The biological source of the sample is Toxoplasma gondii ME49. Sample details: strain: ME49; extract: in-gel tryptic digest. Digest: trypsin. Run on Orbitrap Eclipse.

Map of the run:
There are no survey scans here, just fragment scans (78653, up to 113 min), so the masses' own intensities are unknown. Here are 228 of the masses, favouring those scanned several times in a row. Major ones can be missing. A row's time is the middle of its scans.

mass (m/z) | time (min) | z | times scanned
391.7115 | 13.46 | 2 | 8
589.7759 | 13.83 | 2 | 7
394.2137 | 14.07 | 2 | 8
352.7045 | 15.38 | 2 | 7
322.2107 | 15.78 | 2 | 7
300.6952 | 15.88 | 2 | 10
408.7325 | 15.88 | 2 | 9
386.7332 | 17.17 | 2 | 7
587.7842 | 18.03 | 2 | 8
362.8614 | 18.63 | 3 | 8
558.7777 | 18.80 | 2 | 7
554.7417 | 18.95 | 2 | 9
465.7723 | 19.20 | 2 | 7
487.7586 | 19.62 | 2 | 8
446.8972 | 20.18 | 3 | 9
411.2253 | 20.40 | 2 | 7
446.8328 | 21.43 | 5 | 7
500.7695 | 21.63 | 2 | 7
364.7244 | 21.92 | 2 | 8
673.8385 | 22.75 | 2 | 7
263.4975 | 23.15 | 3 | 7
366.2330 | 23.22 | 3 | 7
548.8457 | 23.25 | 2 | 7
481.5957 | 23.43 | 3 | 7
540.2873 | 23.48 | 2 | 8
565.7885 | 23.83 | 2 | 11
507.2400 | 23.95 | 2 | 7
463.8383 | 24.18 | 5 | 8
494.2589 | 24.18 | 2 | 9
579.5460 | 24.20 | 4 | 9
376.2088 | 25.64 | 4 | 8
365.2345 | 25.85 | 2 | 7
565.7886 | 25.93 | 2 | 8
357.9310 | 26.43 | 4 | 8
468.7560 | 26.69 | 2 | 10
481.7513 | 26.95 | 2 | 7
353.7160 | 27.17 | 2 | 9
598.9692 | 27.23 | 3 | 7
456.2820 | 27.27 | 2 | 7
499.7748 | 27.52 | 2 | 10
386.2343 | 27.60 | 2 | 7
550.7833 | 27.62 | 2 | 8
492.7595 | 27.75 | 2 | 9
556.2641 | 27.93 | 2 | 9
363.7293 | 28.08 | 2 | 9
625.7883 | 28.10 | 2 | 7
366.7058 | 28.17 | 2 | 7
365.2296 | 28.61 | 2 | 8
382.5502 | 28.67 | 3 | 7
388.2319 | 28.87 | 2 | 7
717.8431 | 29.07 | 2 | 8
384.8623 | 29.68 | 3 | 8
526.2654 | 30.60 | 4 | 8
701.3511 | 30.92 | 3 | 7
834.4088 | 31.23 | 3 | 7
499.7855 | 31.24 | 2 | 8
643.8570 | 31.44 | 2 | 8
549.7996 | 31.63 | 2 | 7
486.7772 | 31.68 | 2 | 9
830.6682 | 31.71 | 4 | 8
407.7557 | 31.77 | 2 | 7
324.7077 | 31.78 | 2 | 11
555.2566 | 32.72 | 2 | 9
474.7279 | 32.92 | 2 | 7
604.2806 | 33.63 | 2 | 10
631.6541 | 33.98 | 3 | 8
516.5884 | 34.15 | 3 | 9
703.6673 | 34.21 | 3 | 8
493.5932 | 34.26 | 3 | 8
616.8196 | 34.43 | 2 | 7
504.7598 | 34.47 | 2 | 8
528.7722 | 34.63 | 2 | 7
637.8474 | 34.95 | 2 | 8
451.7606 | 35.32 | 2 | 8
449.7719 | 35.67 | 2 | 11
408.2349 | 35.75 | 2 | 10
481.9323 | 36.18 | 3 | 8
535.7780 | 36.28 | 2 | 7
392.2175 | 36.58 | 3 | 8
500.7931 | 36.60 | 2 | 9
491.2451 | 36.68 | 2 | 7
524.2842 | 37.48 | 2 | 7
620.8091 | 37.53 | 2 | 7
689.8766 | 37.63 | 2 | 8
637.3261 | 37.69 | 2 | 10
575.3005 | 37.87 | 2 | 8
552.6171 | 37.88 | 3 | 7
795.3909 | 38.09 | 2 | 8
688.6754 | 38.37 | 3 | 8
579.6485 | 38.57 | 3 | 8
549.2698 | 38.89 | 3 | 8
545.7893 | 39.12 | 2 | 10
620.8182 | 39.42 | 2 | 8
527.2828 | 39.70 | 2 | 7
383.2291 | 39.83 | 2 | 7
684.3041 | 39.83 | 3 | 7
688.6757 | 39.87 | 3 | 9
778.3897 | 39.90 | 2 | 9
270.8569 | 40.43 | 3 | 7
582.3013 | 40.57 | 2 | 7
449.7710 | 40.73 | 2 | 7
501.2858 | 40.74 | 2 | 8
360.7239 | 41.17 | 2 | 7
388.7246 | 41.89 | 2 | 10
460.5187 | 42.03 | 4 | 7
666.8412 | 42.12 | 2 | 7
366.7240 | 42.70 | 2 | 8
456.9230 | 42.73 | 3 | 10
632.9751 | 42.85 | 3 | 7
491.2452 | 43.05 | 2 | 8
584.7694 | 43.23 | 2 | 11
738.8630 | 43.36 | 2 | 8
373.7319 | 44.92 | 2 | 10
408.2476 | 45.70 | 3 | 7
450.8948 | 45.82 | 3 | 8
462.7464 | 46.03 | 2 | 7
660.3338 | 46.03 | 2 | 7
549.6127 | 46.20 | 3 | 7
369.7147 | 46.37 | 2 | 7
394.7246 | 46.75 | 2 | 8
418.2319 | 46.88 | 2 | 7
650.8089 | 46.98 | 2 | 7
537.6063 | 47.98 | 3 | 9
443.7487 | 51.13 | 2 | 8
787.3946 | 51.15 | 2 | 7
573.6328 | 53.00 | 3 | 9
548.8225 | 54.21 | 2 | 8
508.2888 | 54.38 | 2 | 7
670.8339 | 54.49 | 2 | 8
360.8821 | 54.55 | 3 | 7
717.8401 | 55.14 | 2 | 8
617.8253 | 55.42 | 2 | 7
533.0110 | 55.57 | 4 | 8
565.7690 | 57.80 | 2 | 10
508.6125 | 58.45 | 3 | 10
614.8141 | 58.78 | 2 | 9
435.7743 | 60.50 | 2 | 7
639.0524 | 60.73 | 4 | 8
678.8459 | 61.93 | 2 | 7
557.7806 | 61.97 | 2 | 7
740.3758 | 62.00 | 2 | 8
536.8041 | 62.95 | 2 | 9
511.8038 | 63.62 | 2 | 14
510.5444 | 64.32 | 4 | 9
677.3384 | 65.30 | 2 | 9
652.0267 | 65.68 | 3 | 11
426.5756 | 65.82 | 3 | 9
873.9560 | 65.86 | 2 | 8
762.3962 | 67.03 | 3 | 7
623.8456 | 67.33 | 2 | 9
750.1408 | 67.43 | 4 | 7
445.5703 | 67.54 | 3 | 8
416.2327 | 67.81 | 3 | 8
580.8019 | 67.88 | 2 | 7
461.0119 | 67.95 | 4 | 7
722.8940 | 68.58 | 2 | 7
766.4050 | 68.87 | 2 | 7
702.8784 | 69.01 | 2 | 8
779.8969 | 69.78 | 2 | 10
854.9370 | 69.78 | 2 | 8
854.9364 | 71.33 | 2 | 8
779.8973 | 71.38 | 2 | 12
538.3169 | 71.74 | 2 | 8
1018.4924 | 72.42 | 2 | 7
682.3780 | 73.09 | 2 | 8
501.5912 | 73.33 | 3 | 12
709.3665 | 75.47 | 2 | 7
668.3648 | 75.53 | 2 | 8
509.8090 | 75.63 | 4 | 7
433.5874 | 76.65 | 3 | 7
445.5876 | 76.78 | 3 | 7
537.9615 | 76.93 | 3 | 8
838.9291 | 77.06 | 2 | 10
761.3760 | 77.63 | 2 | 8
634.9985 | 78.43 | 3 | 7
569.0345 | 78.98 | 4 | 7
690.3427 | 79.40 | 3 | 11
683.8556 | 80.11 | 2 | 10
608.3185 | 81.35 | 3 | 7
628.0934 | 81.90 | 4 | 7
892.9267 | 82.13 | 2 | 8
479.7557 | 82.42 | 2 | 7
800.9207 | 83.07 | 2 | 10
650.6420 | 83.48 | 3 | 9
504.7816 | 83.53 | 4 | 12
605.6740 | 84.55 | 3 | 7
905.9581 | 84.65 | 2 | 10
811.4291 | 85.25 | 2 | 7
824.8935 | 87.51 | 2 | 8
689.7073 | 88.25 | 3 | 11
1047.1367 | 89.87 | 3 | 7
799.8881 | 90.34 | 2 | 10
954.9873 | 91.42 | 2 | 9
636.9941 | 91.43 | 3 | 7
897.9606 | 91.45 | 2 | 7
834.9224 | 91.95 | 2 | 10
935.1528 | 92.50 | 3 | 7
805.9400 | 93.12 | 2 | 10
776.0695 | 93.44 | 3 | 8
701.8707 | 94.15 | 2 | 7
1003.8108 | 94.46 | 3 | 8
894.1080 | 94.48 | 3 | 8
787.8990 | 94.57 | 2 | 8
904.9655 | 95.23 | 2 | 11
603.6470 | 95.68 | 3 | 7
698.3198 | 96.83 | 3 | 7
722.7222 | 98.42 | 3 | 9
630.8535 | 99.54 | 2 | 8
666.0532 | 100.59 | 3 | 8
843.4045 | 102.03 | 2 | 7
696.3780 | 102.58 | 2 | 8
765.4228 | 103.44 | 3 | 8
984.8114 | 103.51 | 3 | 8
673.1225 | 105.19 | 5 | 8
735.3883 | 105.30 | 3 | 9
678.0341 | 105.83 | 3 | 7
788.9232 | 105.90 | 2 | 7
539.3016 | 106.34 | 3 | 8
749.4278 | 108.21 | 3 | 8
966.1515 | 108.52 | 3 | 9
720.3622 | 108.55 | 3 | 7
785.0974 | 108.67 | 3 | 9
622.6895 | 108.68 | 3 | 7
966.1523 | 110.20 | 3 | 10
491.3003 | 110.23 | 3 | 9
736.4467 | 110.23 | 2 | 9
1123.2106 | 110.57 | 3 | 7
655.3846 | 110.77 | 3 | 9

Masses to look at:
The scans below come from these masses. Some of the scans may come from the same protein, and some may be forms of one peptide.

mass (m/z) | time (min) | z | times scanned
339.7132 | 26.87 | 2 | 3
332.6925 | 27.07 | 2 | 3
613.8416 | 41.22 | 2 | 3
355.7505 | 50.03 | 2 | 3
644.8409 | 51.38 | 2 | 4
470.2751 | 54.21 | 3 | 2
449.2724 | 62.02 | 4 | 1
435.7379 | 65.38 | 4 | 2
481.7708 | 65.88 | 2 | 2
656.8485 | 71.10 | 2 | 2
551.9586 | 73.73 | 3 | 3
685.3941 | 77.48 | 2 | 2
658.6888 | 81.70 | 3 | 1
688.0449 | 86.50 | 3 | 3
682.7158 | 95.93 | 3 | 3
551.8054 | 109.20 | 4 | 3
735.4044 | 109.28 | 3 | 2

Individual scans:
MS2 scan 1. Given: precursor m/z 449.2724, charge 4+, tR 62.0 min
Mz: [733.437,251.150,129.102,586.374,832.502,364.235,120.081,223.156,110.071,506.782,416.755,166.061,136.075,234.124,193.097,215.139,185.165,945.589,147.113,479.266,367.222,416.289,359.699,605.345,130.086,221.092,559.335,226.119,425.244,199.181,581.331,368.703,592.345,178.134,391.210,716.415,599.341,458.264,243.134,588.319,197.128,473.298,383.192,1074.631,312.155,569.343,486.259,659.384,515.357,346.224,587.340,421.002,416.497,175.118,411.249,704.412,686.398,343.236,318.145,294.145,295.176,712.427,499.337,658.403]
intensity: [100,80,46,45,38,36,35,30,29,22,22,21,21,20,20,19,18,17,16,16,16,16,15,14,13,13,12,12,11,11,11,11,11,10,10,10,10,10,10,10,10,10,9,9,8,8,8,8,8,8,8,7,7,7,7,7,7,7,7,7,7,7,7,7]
Sequence: LHLLDKELVFSRPVK
Estimated probability: 99%
From: Transmembrane protein (TGME49_267590, S8F244)
Fragment matches: 147.11 y1; 343.24 y3; 499.34 y4; 733.44 y6; 367.22 y6 2+; 832.50 y7; 416.76 y7 2+; 945.59 y8; 473.30 y8 2+; 1074.63 y9; 659.38 y11 2+; 421.00 y14 4+; 251.15 b2; 364.24 b3; 592.35 b5; 425.24 b7 2+; 129.10 y1-H2O; 130.09 y1-NH3; 569.34 y5-NH3; 716.42 y6-NH3; 346.22 b3-H2O; 223.16 a2; 197.13 internal PV; 215.14 internal EL-CO; 243.13 internal EL; 391.21 internal FSR; 486.26 internal LDKE; 110.07 Imm-H; 120.08 Imm-F

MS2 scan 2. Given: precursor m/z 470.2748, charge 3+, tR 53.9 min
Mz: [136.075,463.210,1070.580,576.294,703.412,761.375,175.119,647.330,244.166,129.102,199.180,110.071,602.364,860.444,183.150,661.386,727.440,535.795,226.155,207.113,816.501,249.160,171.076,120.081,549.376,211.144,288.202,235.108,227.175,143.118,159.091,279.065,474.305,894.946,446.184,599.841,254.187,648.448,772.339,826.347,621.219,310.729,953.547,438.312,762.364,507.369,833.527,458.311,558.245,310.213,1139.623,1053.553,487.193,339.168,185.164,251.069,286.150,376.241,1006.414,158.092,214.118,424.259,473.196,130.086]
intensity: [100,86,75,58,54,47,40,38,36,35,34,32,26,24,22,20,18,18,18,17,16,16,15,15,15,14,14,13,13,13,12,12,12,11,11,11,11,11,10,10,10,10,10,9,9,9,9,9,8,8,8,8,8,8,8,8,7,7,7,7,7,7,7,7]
Sequence: LPKPLVNALC(cam)QR
Estimated probability: 99%
From: Transmembrane protein (TGME49_267590, S8F244)
Fragment matches: 175.12 y1; 463.21 y3; 576.29 y4; 647.33 y5; 761.38 y6; 860.44 y7; 1070.58 y9; 535.80 y9 2+; 599.84 y10 2+; 211.14 b2; 549.38 b5; 648.45 b6; 833.53 b8; 158.09 y1-NH3; 286.15 y2-NH3; 446.18 y3-NH3; 1053.55 y9-NH3; 816.50 b8-NH3; 183.15 a2; 214.12 internal VN; 226.16 internal PK; 310.21 internal PLV; 424.26 internal PLVN; 438.31 internal KPLV

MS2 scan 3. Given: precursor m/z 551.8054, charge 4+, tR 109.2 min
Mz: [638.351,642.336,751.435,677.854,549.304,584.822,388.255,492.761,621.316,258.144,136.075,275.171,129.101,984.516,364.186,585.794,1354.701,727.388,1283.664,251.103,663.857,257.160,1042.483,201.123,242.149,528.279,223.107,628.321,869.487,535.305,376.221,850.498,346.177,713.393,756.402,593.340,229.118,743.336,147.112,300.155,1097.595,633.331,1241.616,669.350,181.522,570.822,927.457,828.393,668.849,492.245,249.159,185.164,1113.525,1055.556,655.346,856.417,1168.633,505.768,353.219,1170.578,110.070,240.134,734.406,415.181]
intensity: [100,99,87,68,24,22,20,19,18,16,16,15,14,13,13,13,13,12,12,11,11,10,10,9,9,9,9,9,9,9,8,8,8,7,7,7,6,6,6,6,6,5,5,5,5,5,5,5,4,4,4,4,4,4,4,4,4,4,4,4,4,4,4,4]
Sequence: LKDVHYLDLADAVISYLQK
Estimated probability: 99%
From: Transmembrane protein (TGME49_267590, S8F244)
Fragment matches: 147.11 y1; 275.17 y2; 388.26 y3; 638.35 y5; 751.44 y6; 376.22 y6 2+; 850.50 y7; 593.34 b5; 756.40 b6; 869.49 b7; 984.52 b8; 492.76 b8 2+; 1097.60 b9; 549.30 b9 2+; 1168.63 b10; 584.82 b10 2+; 1283.66 b11; 642.34 b11 2+; 1354.70 b12; 677.85 b12 2+; 727.39 b13 2+; 129.10 y1-H2O; 257.16 y2-H2O; 258.14 y2-NH3; 734.41 y6-NH3; 633.33 b11-H2O 2+; 668.85 b12-H2O 2+; 201.12 internal IS; 223.11 internal SY-CO; 229.12 internal LD; 242.15 internal LQ; 251.10 internal SY; 300.16 internal DLA; 346.18 internal ISY-H2O; 364.19 internal ISY; 415.18 internal DLAD; 492.25 internal SYLQ; 110.07 Imm-H; 136.08 Imm-Y; 669.35 b12-H2O 2+ 13C

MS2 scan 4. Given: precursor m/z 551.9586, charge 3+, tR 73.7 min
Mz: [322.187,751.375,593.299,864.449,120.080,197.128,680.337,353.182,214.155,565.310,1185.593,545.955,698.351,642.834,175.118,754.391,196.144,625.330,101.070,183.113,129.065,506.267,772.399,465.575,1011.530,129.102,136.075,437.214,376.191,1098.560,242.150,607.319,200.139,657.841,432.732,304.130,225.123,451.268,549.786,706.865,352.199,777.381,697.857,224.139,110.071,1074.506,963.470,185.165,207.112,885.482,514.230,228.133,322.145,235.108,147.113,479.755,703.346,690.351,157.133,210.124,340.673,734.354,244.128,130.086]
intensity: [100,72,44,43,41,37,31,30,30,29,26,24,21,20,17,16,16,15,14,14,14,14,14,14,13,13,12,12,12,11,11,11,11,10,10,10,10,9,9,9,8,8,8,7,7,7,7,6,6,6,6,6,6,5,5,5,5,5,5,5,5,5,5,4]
Sequence: QIQVSSFLADKDFR
Estimated probability: 99%
From: Transmembrane protein (TGME49_267590, S8F244)
Fragment matches: 175.12 y1; 322.19 y2; 437.21 y3; 565.31 y4; 680.34 y5; 340.67 y5 2+; 751.38 y6; 376.19 y6 2+; 432.73 y7 2+; 1011.53 y8; 506.27 y8 2+; 1098.56 y9; 549.79 y9 2+; 1185.59 y10; 593.30 y10 2+; 642.83 y11 2+; 706.87 y12 2+; 242.15 b2; 734.35 y6-NH3; 697.86 y12-H2O 2+; 698.35 y12-NH3 2+; 224.14 b2-H2O; 225.12 b2-NH3; 352.20 b3-H2O; 353.18 b3-NH3; 451.27 b4-H2O; 625.33 b6-H2O; 772.40 b7-H2O; 885.48 b8-H2O; 657.84 b12-H2O 2+; 101.07 a1; 214.16 a2; 545.96 parent-H2O 3+; 200.14 internal QV-CO; 207.11 internal SF-CO; 228.13 internal QV; 235.11 internal SF; 244.13 internal DK; 120.08 Imm-F

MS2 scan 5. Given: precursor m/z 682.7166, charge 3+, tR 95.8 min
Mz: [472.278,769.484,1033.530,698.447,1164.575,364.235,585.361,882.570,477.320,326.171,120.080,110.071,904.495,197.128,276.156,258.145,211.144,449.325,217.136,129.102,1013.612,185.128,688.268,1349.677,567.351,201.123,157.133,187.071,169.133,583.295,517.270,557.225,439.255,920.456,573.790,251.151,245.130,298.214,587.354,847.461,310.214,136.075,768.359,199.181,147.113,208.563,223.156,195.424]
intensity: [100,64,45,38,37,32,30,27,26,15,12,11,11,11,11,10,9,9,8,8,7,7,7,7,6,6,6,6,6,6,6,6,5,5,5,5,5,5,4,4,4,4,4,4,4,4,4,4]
Sequence: LLHIPTGDGEMLAILPVEK
Estimated probability: 99%
From: Transmembrane protein (TGME49_267590, S8F244)
Fragment matches: 147.11 y1; 276.16 y2; 472.28 y4; 585.36 y5; 698.45 y6; 769.48 y7; 882.57 y8; 1013.61 y9; 364.24 b3; 477.32 b4; 847.46 b8; 904.50 b9; 1033.53 b10; 517.27 b10 2+; 1164.58 b11; 129.10 y1-H2O; 258.15 y2-H2O; 567.35 y5-H2O; 573.79 b11-H2O 2+; 199.18 a2; 449.33 a4; 157.13 internal LA-CO; 169.13 internal PV-CO; 185.13 internal LA; 187.07 internal GE; 197.13 internal PV; 211.14 internal IP; 217.14 internal ML-CO; 223.16 internal LH-CO; 245.13 internal ML; 251.15 internal LH; 298.21 internal LAI; 310.21 internal LPV; 326.17 internal PVE; 439.26 internal LPVE; 557.23 internal PTGDGE; 110.07 Imm-H

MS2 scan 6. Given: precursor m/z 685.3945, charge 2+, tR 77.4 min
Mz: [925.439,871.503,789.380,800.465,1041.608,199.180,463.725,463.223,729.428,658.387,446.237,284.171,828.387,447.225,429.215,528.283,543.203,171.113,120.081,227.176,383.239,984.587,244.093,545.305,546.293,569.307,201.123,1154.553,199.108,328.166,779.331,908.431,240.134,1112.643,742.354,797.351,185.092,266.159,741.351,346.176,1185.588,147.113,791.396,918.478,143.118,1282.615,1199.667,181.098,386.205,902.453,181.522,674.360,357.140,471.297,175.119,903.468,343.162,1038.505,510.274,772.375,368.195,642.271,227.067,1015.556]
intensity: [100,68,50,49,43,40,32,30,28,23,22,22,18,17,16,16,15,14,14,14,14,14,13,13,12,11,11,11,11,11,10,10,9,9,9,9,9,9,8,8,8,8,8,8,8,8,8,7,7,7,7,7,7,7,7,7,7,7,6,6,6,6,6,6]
Sequence: GLSAGLAAALVSPSR
Estimated probability: 99%
From: Transmembrane protein (TGME49_267590, S8F244)
Fragment matches: 175.12 y1; 446.24 y4; 545.31 y5; 658.39 y6; 729.43 y7; 800.47 y8; 871.50 y9; 984.59 y10; 1041.61 y11; 1112.64 y12; 1199.67 y13; 171.11 b2; 386.21 b5; 429.22 y4-NH3; 528.28 y5-NH3; 240.13 b3-H2O; 368.20 b5-H2O; 143.12 a2
Probably mixed in: ILPTFTVQDIPSGDADVHK, charge 3, m/z 685.03; its peaks: 147.11 y1; 227.18 b2; 284.17 y2; 383.24 y3; 569.31 y5; 741.35 y7; 828.39 y8; 925.44 y9

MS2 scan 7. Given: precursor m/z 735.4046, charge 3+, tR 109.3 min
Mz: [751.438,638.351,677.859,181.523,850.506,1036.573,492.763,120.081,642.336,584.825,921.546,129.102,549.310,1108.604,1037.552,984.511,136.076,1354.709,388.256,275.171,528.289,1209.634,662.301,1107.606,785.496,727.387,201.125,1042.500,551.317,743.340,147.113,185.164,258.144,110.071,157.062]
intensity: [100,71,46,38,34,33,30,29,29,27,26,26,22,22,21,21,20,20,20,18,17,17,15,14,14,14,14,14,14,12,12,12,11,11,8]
The same neutral mass as scan 3, in a different charge state and at about the same time. Shared peaks include scan 3's b12 2+, b13 2+, y1, y2, y3, y5, y6 and y7.
Sequence: LKDVHYLDLADAVISYLQK
Estimated probability: 99%
From: Transmembrane protein (TGME49_267590, S8F244)
Fragment matches: 147.11 y1; 275.17 y2; 388.26 y3; 551.32 y4; 638.35 y5; 751.44 y6; 850.51 y7; 921.55 y8; 1036.57 y9; 1107.61 y10; 984.51 b8; 492.76 b8 2+; 549.31 b9 2+; 584.83 b10 2+; 642.34 b11 2+; 1354.71 b12; 677.86 b12 2+; 727.39 b13 2+; 129.10 y1-H2O; 258.14 y2-NH3; 1037.55 y18-NH3 2+; 201.13 internal IS; 110.07 Imm-H; 136.08 Imm-Y

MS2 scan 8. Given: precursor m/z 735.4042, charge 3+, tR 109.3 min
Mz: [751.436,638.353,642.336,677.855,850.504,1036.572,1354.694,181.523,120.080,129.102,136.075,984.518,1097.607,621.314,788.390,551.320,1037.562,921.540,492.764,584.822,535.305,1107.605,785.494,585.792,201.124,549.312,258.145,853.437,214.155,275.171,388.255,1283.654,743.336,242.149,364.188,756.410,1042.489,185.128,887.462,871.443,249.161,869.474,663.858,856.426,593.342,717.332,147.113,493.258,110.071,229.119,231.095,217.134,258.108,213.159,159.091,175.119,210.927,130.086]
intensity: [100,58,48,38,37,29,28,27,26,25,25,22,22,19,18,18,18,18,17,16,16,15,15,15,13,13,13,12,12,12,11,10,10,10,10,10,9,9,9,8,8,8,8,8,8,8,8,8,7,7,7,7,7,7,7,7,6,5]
Same precursor as scan 7 and at about the same time. Shared peaks include scan 7's y3, y4, y5, y6, y7, y8, y9 and y10.
Sequence: LKDVHYLDLADAVISYLQK
Estimated probability: 99%
From: Transmembrane protein (TGME49_267590, S8F244)
Fragment matches: 147.11 y1; 275.17 y2; 388.26 y3; 551.32 y4; 638.35 y5; 751.44 y6; 850.50 y7; 921.54 y8; 1036.57 y9; 1107.61 y10; 593.34 b5; 756.41 b6; 984.52 b8; 492.76 b8 2+; 1097.61 b9; 549.31 b9 2+; 584.82 b10 2+; 1283.65 b11; 642.34 b11 2+; 1354.69 b12; 677.86 b12 2+; 129.10 y1-H2O; 130.09 y1-NH3; 258.15 y2-NH3; 1037.56 y18-NH3 2+; 185.13 internal LA; 201.12 internal IS; 213.16 internal VI; 214.16 internal LQ-CO; 229.12 internal LD; 242.15 internal LQ; 258.11 internal ADA; 364.19 internal ISY; 110.07 Imm-H; 136.08 Imm-Y

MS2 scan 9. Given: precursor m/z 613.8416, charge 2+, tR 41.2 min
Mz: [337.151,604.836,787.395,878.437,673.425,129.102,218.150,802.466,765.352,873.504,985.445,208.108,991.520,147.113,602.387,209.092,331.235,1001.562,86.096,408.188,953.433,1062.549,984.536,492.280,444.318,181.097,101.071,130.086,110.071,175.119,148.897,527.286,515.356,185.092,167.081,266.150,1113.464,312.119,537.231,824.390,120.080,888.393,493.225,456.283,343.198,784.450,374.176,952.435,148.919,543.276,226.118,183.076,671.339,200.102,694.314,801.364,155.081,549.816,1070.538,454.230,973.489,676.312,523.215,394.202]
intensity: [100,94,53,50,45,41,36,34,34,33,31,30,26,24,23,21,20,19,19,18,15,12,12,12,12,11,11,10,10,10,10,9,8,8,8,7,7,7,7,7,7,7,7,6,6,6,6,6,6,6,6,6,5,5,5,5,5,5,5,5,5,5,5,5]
Sequence: QPQAEASALLAK
Estimated probability: 99%
From: Transmembrane protein (TGME49_267590, S8F244)
Fragment matches: 147.11 y1; 218.15 y2; 331.24 y3; 444.32 y4; 515.36 y5; 602.39 y6; 673.43 y7; 802.47 y8; 873.50 y9; 1001.56 y10; 549.82 y11 2+; 226.12 b2; 129.10 y1-H2O; 130.09 y1-NH3; 784.45 y8-H2O; 984.54 y10-NH3; 492.28 y10-H2O 2+; 208.11 b2-H2O; 209.09 b2-NH3; 337.15 b3-NH3; 408.19 b4-NH3; 537.23 b5-NH3; 694.31 b7-H2O; 765.35 b8-H2O; 878.44 b9-H2O; 991.52 b10-H2O; 1062.55 b11-H2O; 101.07 a1; 604.84 parent-H2O 2+; 200.10 internal QA; 343.20 internal ASAL; 86.10 Imm-L/I

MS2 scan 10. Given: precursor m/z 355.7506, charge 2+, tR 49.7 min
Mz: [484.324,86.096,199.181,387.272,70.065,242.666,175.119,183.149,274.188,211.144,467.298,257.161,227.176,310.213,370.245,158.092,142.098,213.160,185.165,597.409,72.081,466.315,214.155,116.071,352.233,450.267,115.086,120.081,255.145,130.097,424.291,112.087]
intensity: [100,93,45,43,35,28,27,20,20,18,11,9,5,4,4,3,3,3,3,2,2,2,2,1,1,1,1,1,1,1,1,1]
Sequence: unassigned

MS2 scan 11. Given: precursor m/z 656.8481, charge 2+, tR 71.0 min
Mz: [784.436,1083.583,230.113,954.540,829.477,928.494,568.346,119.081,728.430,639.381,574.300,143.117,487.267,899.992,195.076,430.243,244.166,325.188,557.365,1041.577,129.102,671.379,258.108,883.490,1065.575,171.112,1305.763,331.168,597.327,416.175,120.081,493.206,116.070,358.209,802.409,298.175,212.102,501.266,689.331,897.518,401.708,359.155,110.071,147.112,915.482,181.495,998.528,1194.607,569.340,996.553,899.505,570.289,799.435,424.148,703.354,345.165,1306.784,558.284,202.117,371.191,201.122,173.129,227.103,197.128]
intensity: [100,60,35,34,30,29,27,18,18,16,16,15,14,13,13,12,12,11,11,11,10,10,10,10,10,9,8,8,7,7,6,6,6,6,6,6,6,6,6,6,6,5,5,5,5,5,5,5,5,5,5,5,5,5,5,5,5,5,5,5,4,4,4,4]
Sequence: TQEGLPLSGPWK
Estimated probability: 99%
From: Transmembrane protein (TGME49_267590, S8F244)
Fragment matches: 147.11 y1; 430.24 y3; 487.27 y4; 574.30 y5; 784.44 y7; 897.52 y8; 954.54 y9; 1083.58 y10; 230.11 b2; 359.16 b3; 416.18 b4; 129.10 y1-H2O; 1065.58 y10-H2O; 1194.61 y11-NH3; 212.10 b2-H2O; 202.12 a2; 143.12 internal GL-CO; 171.11 internal GL; 173.13 internal LS-CO; 201.12 internal LS; 258.11 internal QE; 298.18 internal PLS

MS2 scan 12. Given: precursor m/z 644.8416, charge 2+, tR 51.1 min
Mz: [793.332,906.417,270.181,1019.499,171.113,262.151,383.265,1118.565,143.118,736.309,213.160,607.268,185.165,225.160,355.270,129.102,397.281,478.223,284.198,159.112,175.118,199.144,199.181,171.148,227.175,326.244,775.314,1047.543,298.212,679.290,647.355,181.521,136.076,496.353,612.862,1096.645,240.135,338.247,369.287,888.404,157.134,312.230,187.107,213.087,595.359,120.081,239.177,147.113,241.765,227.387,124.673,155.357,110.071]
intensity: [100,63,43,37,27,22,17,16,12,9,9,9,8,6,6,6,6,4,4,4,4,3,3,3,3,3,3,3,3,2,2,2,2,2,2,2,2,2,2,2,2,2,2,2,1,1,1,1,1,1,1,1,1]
Sequence: AVVLLGEETDSR
Estimated probability: 99%
From: Transmembrane protein (TGME49_267590, S8F244)
Fragment matches: 175.12 y1; 262.15 y2; 478.22 y4; 607.27 y5; 736.31 y6; 793.33 y7; 906.42 y8; 1019.50 y9; 1118.57 y10; 171.11 b2; 270.18 b3; 383.27 b4; 496.35 b5; 775.31 y7-H2O; 888.40 y8-H2O; 143.12 a2; 355.27 a4; 171.15 internal VV-CO; 185.17 internal VL-CO; 199.14 internal VV; 199.18 internal LL-CO; 213.16 internal VL; 227.18 internal LL; 284.20 internal LLG; 312.23 internal VVL; 326.24 internal VLL

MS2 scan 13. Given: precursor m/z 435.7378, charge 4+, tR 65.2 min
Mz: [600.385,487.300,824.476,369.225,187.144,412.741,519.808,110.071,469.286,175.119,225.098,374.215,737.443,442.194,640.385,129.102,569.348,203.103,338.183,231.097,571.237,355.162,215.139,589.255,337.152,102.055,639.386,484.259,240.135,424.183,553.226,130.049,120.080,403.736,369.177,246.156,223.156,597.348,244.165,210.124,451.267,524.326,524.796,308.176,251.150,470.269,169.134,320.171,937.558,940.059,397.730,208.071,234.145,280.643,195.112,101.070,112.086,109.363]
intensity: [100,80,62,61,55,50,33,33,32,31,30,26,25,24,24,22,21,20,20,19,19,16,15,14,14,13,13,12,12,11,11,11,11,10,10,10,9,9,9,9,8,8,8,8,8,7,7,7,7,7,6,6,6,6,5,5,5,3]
Sequence: EKDSELTLSHLLQAR
Estimated probability: 99%
From: Transmembrane protein (TGME49_267590, S8F244)
Fragment matches: 175.12 y1; 246.16 y2; 374.22 y3; 487.30 y4; 600.39 y5; 737.44 y6; 369.23 y6 2+; 824.48 y7; 412.74 y7 2+; 937.56 y8; 469.29 y8 2+; 519.81 y9 2+; 470.27 y4-NH3; 403.74 y7-H2O 2+; 240.14 b2-H2O; 355.16 b3-H2O; 442.19 b4-H2O; 571.24 b5-H2O; 102.06 a1; 187.14 internal LT-CO; 215.14 internal LT; 223.16 internal HL-CO; 225.10 internal SH; 251.15 internal HL; 320.17 internal LSH-H2O; 338.18 internal LSH; 451.27 internal LSHL; 101.07 Imm-Q; 110.07 Imm-H; 112.09 Imm-R-NH3

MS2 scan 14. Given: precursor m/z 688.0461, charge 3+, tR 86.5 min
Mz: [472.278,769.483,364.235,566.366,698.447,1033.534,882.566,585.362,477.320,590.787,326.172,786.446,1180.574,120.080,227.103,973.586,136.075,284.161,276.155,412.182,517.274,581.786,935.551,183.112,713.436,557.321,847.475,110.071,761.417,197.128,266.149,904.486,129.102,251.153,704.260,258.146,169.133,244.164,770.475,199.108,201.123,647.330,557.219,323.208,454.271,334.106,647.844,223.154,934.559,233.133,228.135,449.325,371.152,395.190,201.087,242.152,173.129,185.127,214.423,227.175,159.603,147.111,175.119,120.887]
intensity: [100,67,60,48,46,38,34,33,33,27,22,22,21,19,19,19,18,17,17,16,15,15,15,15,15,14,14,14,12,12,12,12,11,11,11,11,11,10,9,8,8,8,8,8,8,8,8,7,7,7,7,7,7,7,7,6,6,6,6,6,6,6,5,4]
Against scan 5, this peptide measures about 15.99 Da heavier. Shared peaks include scan 5's b10 2+, y1, y2, y4, y5, y6, y7 and y8. Shifted by that mass: scan 5's b11 to 1180.57.
Sequence: LLHIPTGDGEM(ox)LAILPVEK
Estimated probability: 99%
From: Transmembrane protein (TGME49_267590, S8F244)
Fragment matches: 147.11 y1; 276.16 y2; 472.28 y4; 585.36 y5; 698.45 y6; 769.48 y7; 882.57 y8; 227.18 b2; 364.24 b3; 477.32 b4; 847.48 b8; 904.49 b9; 1033.53 b10; 517.27 b10 2+; 1180.57 b11; 590.79 b11 2+; 647.33 b12 2+; 129.10 y1-H2O; 258.15 y2-H2O; 454.27 y4-H2O; 581.79 b11-H2O 2+; 449.33 a4; 169.13 internal PV-CO; 197.13 internal PV; 199.11 internal PT; 223.15 internal LH-CO; 251.15 internal LH; 326.17 internal PVE; 334.11 internal GEM(ox); 557.22 internal PTGDGE; 110.07 Imm-H

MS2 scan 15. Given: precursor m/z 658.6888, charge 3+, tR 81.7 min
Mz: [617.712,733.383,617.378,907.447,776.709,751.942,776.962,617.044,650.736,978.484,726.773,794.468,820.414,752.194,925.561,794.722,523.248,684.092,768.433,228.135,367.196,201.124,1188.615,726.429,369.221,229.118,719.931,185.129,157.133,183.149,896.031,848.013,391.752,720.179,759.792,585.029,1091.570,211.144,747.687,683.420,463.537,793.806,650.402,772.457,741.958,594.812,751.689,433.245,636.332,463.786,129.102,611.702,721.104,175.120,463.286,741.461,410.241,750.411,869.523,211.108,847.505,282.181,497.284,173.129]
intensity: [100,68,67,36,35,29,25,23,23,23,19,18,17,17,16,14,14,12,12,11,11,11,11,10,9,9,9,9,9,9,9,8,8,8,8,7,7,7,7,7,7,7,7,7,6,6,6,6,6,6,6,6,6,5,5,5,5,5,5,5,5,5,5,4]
Sequence: VQSLLASSPLASSPLSSSSR
Estimated probability: 99%
From: Transmembrane protein (TGME49_267590, S8F244)
Fragment matches: 175.12 y1; 523.25 y5; 636.33 y6; 733.38 y7; 367.20 y7 2+; 820.41 y8; 907.45 y9; 978.48 y10; 1091.57 y11; 1188.62 y12; 594.81 y12 2+; 228.14 b2; 211.11 b2-NH3; 410.24 b4-H2O; 768.43 b8-H2O; 282.18 internal PLA

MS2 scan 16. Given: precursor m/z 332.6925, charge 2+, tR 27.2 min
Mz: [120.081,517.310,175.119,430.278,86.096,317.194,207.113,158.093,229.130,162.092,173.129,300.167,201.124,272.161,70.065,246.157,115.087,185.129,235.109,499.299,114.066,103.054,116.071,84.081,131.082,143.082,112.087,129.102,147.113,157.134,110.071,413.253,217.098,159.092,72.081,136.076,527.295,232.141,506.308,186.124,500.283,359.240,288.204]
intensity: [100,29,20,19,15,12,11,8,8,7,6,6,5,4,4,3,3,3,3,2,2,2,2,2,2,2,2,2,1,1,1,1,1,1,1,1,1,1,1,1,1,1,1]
Sequence: not identified

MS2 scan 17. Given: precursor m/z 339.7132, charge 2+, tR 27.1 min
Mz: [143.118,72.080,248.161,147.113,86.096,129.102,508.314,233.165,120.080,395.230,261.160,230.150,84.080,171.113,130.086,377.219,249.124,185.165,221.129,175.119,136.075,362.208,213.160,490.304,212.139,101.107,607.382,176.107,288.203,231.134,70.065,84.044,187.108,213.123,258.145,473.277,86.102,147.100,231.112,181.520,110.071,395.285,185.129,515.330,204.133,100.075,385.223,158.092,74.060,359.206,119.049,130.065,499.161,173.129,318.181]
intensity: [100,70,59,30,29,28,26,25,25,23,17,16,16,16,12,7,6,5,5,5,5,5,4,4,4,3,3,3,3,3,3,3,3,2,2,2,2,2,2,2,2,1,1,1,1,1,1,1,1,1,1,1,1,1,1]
Sequence: unidentified

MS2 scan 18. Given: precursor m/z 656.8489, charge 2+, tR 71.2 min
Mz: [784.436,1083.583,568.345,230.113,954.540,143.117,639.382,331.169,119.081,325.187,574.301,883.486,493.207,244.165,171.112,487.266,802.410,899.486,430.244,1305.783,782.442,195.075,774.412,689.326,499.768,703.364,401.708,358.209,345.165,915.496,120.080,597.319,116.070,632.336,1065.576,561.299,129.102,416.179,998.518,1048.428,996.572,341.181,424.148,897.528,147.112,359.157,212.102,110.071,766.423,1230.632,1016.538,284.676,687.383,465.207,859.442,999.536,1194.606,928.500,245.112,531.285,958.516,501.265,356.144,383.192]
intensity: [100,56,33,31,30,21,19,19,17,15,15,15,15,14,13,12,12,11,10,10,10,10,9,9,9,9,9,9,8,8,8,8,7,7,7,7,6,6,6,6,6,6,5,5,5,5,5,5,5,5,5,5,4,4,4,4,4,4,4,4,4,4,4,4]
Same precursor as scan 11 and at about the same time. Shared peaks include that scan's y1, y3, y4, y5, y7, y8, y9 and y10.
Sequence: TQEGLPLSGPWK
Estimated probability: 99%
From: Transmembrane protein (TGME49_267590, S8F244)
Fragment matches: 147.11 y1; 430.24 y3; 487.27 y4; 574.30 y5; 687.38 y6; 784.44 y7; 897.53 y8; 954.54 y9; 1083.58 y10; 230.11 b2; 359.16 b3; 416.18 b4; 129.10 y1-H2O; 766.42 y7-H2O; 1065.58 y10-H2O; 1194.61 y11-NH3; 597.32 y11-H2O 2+; 212.10 b2-H2O; 143.12 internal GL-CO; 171.11 internal GL

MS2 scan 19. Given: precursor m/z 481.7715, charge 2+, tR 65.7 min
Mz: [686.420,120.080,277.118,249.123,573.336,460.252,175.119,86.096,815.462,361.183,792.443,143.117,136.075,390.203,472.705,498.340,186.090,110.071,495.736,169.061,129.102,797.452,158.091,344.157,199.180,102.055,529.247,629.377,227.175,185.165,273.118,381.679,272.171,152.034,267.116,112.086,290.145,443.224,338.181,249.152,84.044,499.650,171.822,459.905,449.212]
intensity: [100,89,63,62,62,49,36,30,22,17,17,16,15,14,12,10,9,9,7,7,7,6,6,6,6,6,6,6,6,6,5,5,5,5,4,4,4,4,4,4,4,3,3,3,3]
Sequence: FELLVADR
Estimated probability: 99%
From: Transmembrane protein (TGME49_267590, S8F244)
Fragment matches: 175.12 y1; 290.15 y2; 361.18 y3; 460.25 y4; 573.34 y5; 686.42 y6; 815.46 y7; 277.12 b2; 390.20 b3; 158.09 y1-NH3; 273.12 y2-NH3; 344.16 y3-NH3; 443.22 y4-NH3; 797.45 y7-H2O; 249.12 a2; 199.18 internal LL-CO; 227.18 internal LL; 84.04 Imm-E-H2O; 86.10 Imm-L/I; 102.06 Imm-E; 112.09 Imm-R-NH3; 120.08 Imm-F

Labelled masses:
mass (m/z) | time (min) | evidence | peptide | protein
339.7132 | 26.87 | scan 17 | no label | -
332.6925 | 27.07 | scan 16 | no label | -
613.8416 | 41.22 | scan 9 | QPQAEASALLAK | Transmembrane protein (S8F244)
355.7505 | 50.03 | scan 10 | no label | -
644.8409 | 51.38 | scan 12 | AVVLLGEETDSR | Transmembrane protein (S8F244)
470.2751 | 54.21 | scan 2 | LPKPLVNALC(cam)QR | Transmembrane protein (S8F244)
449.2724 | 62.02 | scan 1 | LHLLDKELVFSRPVK | Transmembrane protein (S8F244)
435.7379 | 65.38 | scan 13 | EKDSELTLSHLLQAR | Transmembrane protein (S8F244)
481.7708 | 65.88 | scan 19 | FELLVADR | Transmembrane protein (S8F244)
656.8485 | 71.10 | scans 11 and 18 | TQEGLPLSGPWK | Transmembrane protein (S8F244)
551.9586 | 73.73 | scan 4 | QIQVSSFLADKDFR | Transmembrane protein (S8F244)
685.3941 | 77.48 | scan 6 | GLSAGLAAALVSPSR | Transmembrane protein (S8F244)
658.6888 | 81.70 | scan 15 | VQSLLASSPLASSPLSSSSR | Transmembrane protein (S8F244)
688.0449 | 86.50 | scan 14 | LLHIPTGDGEM(ox)LAILPVEK | Transmembrane protein (S8F244)
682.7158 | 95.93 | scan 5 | LLHIPTGDGEMLAILPVEK | Transmembrane protein (S8F244)
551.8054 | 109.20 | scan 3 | LKDVHYLDLADAVISYLQK | Transmembrane protein (S8F244)
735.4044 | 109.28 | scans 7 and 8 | LKDVHYLDLADAVISYLQK | Transmembrane protein (S8F244)

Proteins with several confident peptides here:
- Scans 1, 2, 3, 4, 5, 6, 7, 8, 9, 11, 12, 13, 14, 15, 18 and 19: 12 peptides of Transmembrane protein (TGME49_267590, S8F244). These scans cover residues 111-124, 165-196, 202-216, 228-242, 311-329, 336-347, 398-409, 652-663, 757-764 and 772-805 of its 930 residues.